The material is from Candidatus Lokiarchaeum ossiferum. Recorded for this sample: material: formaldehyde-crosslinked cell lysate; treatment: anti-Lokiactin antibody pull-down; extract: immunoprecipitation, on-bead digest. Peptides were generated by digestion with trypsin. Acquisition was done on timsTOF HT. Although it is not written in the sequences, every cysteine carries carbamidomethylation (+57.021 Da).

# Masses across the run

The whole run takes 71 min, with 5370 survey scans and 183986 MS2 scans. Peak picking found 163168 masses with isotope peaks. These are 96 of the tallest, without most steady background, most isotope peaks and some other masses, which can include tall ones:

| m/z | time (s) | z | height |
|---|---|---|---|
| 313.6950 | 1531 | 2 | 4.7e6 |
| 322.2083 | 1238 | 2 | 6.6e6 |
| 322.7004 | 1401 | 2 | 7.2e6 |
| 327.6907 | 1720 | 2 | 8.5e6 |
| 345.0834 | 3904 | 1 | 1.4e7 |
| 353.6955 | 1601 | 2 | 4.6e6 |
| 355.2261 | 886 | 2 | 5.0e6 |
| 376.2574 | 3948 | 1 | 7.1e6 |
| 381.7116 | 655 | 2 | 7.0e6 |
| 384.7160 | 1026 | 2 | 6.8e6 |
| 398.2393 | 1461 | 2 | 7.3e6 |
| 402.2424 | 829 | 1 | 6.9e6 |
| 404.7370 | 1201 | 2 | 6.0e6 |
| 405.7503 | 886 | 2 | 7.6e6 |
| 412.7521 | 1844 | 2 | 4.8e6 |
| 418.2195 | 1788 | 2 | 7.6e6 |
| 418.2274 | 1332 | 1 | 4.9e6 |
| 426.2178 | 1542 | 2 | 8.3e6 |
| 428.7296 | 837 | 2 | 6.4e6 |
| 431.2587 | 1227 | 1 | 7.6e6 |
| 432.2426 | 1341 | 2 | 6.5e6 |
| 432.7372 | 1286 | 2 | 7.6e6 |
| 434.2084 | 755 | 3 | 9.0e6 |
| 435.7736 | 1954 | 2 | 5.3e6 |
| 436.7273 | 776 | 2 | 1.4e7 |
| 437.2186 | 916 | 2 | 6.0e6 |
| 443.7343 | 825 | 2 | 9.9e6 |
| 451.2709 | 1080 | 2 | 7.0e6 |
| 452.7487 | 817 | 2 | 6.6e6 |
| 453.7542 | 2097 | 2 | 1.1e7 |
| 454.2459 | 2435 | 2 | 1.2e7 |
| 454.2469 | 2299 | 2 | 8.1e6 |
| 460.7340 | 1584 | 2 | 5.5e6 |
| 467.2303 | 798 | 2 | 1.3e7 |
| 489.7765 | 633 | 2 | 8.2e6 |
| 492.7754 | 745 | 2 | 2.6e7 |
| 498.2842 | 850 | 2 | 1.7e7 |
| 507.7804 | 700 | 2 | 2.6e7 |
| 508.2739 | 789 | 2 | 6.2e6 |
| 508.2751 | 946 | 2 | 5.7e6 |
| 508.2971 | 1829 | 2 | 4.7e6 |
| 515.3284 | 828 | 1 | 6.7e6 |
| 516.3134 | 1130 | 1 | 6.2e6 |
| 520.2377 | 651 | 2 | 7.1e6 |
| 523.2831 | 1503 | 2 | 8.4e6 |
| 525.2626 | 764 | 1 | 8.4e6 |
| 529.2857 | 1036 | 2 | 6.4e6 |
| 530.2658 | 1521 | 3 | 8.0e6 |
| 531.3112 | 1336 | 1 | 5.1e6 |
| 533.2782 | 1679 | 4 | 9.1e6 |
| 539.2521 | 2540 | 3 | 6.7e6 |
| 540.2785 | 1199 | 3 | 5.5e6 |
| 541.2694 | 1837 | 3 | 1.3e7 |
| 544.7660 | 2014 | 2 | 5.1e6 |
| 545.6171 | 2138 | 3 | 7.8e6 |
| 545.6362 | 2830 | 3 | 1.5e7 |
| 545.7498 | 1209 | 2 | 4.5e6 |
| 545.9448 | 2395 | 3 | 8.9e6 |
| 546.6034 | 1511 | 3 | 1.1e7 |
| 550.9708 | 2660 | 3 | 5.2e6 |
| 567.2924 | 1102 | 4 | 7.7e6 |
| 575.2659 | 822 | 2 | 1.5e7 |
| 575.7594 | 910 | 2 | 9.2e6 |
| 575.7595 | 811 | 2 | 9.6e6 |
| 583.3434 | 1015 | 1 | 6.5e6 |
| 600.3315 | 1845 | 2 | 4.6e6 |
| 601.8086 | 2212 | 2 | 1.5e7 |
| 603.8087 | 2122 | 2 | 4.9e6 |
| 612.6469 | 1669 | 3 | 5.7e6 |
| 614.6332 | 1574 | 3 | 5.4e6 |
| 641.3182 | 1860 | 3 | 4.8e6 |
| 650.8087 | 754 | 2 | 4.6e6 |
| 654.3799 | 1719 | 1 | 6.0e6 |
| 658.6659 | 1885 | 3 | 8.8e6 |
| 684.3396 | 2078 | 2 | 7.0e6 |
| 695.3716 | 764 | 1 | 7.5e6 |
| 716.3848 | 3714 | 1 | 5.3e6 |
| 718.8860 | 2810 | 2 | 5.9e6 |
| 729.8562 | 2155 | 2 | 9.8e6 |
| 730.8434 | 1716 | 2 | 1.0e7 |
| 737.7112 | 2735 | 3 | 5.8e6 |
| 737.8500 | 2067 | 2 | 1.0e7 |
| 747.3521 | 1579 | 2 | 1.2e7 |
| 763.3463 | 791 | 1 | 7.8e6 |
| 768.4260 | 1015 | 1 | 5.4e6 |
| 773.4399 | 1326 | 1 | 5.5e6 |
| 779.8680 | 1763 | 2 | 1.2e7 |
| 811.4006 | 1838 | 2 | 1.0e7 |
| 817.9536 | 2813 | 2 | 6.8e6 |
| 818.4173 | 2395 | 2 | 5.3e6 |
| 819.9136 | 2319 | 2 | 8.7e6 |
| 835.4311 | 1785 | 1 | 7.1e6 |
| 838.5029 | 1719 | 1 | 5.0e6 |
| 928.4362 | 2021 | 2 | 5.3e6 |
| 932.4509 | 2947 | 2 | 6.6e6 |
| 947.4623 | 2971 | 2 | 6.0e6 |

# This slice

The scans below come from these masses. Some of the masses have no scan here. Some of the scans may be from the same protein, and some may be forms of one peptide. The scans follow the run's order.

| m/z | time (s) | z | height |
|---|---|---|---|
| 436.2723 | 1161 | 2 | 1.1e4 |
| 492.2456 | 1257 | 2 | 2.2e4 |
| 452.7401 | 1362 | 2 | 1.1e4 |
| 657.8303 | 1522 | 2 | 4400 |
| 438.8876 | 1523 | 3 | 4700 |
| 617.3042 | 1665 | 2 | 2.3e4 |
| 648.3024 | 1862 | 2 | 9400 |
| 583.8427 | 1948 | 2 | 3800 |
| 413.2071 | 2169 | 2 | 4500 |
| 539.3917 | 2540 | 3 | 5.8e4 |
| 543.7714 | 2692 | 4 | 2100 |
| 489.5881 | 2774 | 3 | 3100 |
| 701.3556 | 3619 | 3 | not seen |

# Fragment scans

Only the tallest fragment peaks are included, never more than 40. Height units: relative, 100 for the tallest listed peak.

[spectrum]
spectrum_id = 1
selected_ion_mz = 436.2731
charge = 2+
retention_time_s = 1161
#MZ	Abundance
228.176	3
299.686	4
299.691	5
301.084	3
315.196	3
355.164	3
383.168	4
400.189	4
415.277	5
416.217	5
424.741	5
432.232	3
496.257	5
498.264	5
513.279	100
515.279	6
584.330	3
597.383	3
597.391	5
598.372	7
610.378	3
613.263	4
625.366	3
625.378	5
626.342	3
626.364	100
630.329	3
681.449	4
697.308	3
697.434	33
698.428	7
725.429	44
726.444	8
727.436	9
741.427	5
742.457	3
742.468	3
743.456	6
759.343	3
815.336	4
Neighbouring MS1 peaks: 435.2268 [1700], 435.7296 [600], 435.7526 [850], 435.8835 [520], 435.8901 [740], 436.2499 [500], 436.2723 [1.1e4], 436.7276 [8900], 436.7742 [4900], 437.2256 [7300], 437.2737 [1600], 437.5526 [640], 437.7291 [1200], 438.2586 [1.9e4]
Peptide call: not identified

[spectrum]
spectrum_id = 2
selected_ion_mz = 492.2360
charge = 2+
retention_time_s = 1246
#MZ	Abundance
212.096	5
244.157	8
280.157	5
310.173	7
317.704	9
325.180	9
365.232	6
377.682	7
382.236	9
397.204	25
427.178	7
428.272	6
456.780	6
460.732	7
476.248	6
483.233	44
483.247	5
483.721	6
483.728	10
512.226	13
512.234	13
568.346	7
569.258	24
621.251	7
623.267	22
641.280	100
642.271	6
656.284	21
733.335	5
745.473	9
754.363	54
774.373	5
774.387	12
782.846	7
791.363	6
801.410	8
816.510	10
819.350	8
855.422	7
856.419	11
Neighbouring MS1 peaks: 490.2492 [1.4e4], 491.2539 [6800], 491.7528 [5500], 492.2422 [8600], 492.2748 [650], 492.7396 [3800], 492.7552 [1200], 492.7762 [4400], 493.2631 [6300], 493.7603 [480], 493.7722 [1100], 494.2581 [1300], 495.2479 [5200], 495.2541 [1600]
Peptide call: QTIEDSYK
Est. probability: 99%
Protein: Uncharacterized protein (NEF87_004520, A0ABY6HXH8)
Fragment annotation:
310.173 → y(2)
397.204 → y(3)
512.234 → y(4)
641.280 → y(5)
754.363 → y(6)
377.682 → y(6)++
855.422 → y(7)
623.267 → y(5)-H2O
569.258 → b(5)-H2O
656.284 → b(6)-H2O
819.350 → b(7)-H2O
483.233 → precursor-H2O++
483.721 → precursor-NH3++

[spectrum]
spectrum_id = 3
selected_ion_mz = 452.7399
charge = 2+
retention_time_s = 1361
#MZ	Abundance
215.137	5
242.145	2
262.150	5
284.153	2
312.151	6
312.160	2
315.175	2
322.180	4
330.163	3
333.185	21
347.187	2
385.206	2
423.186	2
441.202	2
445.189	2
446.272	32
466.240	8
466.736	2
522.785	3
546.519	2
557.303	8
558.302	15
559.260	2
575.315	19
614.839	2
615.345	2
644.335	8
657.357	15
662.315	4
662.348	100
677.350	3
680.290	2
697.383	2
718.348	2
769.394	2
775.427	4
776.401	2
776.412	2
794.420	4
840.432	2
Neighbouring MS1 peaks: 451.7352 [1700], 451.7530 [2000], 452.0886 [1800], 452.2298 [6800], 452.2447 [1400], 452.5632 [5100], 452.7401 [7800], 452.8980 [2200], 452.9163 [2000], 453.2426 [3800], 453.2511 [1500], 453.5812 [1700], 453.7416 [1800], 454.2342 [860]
Peptide call: EISEIASR
Est. probability: 98%
Protein: GDP-L-fucose synthase (NEF87_003990, A0ABY6HWA6)
Fragment annotation:
262.150 → y(2)
333.185 → y(3)
446.272 → y(4)
575.315 → y(5)
662.348 → y(6)
775.427 → y(7)
330.163 → b(3)
315.175 → y(3)-H2O
557.303 → y(5)-H2O
644.335 → y(6)-H2O
312.151 → b(3)-H2O
441.202 → b(4)-H2O
215.137 → a(2)

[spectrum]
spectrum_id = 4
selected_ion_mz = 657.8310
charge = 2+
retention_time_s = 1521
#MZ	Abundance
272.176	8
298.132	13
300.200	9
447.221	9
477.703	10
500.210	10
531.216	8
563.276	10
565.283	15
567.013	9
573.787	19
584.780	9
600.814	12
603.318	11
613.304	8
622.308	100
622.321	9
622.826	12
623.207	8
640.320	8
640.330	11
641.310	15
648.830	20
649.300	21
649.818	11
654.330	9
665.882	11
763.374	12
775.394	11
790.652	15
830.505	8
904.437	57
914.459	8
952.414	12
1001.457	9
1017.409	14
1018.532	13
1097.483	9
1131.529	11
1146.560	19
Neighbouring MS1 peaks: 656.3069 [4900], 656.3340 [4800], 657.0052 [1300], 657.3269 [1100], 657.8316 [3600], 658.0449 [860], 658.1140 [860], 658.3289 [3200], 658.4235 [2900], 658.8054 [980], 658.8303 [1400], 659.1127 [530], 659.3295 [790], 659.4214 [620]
Peptide call: APEIEDERLDK
Est. probability: 99%
Protein: 30S ribosomal protein S25e (NEF87_000159, A0ABY6HN06)
Fragment annotation:
775.394 → y(6)
904.437 → y(7)
1146.560 → y(9)
573.787 → y(9)++
622.308 → y(10)++
584.780 → b(10)++
565.283 → y(9)-NH3++
613.304 → y(10)-H2O++
648.830 → precursor-H2O++

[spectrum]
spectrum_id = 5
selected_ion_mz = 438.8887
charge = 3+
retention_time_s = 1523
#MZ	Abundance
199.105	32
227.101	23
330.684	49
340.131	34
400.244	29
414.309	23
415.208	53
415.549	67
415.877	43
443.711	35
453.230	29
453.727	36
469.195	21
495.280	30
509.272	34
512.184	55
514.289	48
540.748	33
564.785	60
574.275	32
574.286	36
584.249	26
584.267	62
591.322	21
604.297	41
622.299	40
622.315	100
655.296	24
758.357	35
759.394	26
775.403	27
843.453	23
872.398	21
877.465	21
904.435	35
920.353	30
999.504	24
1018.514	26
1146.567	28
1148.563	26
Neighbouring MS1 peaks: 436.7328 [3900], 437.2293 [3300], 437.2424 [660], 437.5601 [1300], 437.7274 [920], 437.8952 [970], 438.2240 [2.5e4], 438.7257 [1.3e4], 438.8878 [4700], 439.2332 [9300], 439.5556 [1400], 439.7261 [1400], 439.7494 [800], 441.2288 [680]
Same neutral mass as scan 4, in a different charge state and at about the same time. Recurring here: that scan's y(6), y(7), y(9) and y(10)++.
Peptide call: APEIEDERLDK
Est. probability: 99%
Protein: 30S ribosomal protein S25e (NEF87_000159, A0ABY6HN06)
Fragment annotation:
330.684 → y(5)++
775.403 → y(6)
904.435 → y(7)
509.272 → y(8)++
1146.567 → y(9)
622.315 → y(10)++
655.296 → b(6)
514.289 → y(4)-NH3
758.357 → y(6)-NH3
443.711 → y(7)-H2O++
999.504 → y(8)-H2O
564.785 → y(9)-H2O++

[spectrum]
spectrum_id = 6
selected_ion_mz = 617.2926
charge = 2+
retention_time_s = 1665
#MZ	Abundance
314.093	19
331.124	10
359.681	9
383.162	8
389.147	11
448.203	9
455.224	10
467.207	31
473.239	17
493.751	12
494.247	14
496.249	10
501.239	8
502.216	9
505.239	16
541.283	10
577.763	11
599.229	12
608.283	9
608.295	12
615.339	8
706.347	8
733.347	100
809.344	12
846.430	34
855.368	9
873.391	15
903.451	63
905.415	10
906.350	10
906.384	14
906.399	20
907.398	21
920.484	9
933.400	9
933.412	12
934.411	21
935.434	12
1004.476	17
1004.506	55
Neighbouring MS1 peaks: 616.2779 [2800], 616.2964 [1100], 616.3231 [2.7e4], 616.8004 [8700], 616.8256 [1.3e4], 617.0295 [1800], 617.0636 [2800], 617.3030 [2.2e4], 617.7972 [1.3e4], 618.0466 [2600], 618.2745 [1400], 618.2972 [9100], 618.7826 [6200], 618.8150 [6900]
Peptide call: not identified

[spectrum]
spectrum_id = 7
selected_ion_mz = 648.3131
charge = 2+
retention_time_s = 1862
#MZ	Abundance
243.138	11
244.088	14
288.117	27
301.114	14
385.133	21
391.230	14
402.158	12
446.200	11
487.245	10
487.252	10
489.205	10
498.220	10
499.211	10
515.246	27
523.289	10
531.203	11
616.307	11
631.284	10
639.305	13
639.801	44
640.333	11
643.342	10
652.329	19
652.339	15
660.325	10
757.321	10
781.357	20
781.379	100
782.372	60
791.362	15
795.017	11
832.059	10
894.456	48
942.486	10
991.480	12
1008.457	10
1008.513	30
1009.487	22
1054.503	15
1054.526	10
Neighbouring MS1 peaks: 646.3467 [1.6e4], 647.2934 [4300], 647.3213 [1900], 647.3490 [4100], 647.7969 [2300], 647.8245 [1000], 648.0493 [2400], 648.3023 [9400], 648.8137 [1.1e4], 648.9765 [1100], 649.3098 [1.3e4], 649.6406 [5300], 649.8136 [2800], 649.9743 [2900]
Peptide call: TGENIEETFQK
Est. probability: 99%
Protein: GTP-binding protein (NEF87_003943, A0ABY6HWC9)
Fragment annotation:
523.289 → y(4)
652.329 → y(5)
781.379 → y(6)
894.456 → y(7)
1008.513 → y(8)
288.117 → b(3)
402.158 → b(4)
515.246 → b(5)
991.480 → y(8)-NH3
385.133 → b(4)-NH3
498.220 → b(5)-NH3
487.252 → a(5)
639.305 → precursor-H2O++
639.801 → precursor-NH3++
301.114 → internal GEN

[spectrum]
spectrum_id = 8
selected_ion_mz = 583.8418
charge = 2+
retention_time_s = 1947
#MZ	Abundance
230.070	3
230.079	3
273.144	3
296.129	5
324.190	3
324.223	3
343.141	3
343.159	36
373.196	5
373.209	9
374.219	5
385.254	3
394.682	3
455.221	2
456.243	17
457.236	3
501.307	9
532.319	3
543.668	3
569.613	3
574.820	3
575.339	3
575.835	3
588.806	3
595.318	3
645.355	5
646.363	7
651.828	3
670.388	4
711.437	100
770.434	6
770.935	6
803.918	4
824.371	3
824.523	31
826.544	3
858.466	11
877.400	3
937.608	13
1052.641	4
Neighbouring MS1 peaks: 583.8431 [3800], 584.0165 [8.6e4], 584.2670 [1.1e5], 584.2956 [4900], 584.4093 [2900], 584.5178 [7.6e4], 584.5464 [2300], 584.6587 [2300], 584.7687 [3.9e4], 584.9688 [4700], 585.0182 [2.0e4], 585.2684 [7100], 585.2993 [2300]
Peptide call: NDIIPIKPEK
Est. probability: 99%
Protein: D-aminoacyl-tRNA deacylase (NEF87_003952, A0ABY6HXT0)
Fragment annotation:
373.209 → y(3)
501.307 → y(4)
711.437 → y(6)
824.523 → y(7)
937.608 → y(8)
1052.641 → y(9)
230.079 → b(2)
343.159 → b(3)
456.243 → b(4)
575.339 → precursor-NH3++
575.835 → precursor-NH3++ isotope

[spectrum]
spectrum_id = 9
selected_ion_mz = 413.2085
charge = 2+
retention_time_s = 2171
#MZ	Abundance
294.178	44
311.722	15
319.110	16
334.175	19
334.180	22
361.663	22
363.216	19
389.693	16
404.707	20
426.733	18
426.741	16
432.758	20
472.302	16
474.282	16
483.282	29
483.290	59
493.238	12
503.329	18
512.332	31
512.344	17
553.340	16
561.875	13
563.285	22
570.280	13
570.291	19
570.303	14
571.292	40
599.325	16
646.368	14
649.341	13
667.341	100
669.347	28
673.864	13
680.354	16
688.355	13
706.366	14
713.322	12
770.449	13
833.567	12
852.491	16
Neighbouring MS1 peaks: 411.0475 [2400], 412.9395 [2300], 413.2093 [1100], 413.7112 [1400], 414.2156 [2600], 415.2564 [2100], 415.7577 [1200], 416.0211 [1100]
Peptide call: ASPFEFK
Est. probability: 50%
Protein: GDP-L-fucose synthase (NEF87_003990, A0ABY6HWA6), if the peptide is right
Fragment annotation:
294.178 → y(2)
570.291 → y(4)
667.341 → y(5)
334.175 → y(5)++
649.341 → y(5)-H2O

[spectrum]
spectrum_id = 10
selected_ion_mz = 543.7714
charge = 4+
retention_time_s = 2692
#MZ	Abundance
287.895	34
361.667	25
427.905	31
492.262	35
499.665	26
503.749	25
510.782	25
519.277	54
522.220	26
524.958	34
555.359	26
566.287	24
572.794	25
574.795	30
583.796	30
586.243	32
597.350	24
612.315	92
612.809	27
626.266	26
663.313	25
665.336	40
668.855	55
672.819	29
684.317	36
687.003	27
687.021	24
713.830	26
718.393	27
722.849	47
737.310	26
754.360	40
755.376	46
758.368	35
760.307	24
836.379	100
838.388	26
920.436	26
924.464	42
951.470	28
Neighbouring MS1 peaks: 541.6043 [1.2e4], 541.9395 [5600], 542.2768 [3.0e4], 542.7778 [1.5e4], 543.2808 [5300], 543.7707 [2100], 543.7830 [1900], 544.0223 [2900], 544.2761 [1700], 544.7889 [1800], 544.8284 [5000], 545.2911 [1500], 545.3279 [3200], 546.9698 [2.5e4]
Peptide call: NTDKYDVIGEIGIDFHHAK
Est. probability: 90%
Protein: D-aminoacyl-tRNA deacylase (NEF87_003952, A0ABY6HXT0)
Fragment annotation:
492.262 → y(4)
754.360 → y(6)
924.464 → y(8)
519.277 → y(9)++
583.796 → y(10)++
612.315 → y(11)++
668.855 → y(12)++
718.393 → y(13)++
737.310 → b(6)
836.379 → b(7)
503.749 → b(9)++
574.795 → y(10)-H2O++
758.368 → b(14)-H2O++
522.220 → internal DKYD

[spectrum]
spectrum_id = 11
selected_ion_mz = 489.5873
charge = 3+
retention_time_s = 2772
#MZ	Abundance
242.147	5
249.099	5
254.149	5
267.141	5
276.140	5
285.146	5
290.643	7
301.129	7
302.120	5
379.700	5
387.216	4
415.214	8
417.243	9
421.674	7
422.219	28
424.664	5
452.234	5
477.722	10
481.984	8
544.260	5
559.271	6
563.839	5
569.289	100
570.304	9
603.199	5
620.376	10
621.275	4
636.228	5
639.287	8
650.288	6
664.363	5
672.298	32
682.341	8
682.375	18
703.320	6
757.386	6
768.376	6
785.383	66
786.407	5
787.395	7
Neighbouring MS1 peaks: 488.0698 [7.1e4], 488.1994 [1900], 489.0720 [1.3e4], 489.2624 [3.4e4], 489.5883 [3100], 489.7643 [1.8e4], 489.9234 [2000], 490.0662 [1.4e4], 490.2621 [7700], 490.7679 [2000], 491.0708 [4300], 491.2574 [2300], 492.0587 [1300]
Peptide call: YHLEELIFTSSK
Est. probability: 90%
Protein: GTP-binding protein (NEF87_003943, A0ABY6HWC9)
Fragment annotation:
422.219 → y(4)
569.289 → y(5)
285.146 → y(5)++
682.375 → y(6)
301.129 → b(2)
672.298 → b(5)
785.383 → b(6)
276.140 → y(5)-H2O++
664.363 → y(6)-H2O
757.386 → a(6)

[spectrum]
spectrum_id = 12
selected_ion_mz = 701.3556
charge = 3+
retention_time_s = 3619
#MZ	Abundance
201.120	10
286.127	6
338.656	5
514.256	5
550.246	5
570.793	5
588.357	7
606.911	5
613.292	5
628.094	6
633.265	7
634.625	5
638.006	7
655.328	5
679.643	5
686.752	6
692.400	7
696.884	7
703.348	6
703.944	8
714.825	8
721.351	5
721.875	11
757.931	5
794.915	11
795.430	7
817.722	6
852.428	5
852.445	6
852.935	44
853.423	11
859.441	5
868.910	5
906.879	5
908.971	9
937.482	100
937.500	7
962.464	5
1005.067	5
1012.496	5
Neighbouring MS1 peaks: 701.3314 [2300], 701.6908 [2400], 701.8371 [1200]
Peptide call: DLGIDFSTLKPSLYEEFK
Est. probability: 90%
Protein: Uncharacterized protein (NEF87_004520, A0ABY6HXH8)
Fragment annotation:
1012.496 → y(8)
794.915 → y(13)++
852.428 → y(14)++
908.971 → y(15)++
937.482 → y(16)++
201.120 → a(2)

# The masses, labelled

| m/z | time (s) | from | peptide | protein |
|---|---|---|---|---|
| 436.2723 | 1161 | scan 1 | no label | - |
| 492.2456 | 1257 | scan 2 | QTIEDSYK | Uncharacterized protein (A0ABY6HXH8) |
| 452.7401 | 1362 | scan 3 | EISEIASR | GDP-L-fucose synthase (A0ABY6HWA6) |
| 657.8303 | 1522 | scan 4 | APEIEDERLDK | 30S ribosomal protein S25e (A0ABY6HN06) |
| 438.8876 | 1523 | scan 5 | APEIEDERLDK | 30S ribosomal protein S25e (A0ABY6HN06) |
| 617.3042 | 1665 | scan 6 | no label | - |
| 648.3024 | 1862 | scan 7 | TGENIEETFQK | GTP-binding protein (A0ABY6HWC9) |
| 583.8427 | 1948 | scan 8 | NDIIPIKPEK | D-aminoacyl-tRNA deacylase (A0ABY6HXT0) |
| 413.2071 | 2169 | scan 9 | ASPFEFK (only a guess) | GDP-L-fucose synthase (A0ABY6HWA6), if the peptide is right |
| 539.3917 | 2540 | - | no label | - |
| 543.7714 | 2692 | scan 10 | NTDKYDVIGEIGIDFHHAK | D-aminoacyl-tRNA deacylase (A0ABY6HXT0) |
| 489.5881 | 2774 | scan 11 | YHLEELIFTSSK | GTP-binding protein (A0ABY6HWC9) |
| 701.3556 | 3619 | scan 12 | DLGIDFSTLKPSLYEEFK | Uncharacterized protein (A0ABY6HXH8) |

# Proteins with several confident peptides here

- Scans 2 and 12: 2 peptides of Uncharacterized protein (NEF87_004520, A0ABY6HXH8). These scans cover residues 45-52 and 379-396 of its 482 residues.
- Scans 7 and 11: 2 peptides of GTP-binding protein (NEF87_003943, A0ABY6HWC9). These scans cover residues 140-162 of its 180 residues.
- Scans 8 and 10: 2 peptides of D-aminoacyl-tRNA deacylase (NEF87_003952, A0ABY6HXT0). These scans cover residues 27-36 and 138-156 of its 329 residues.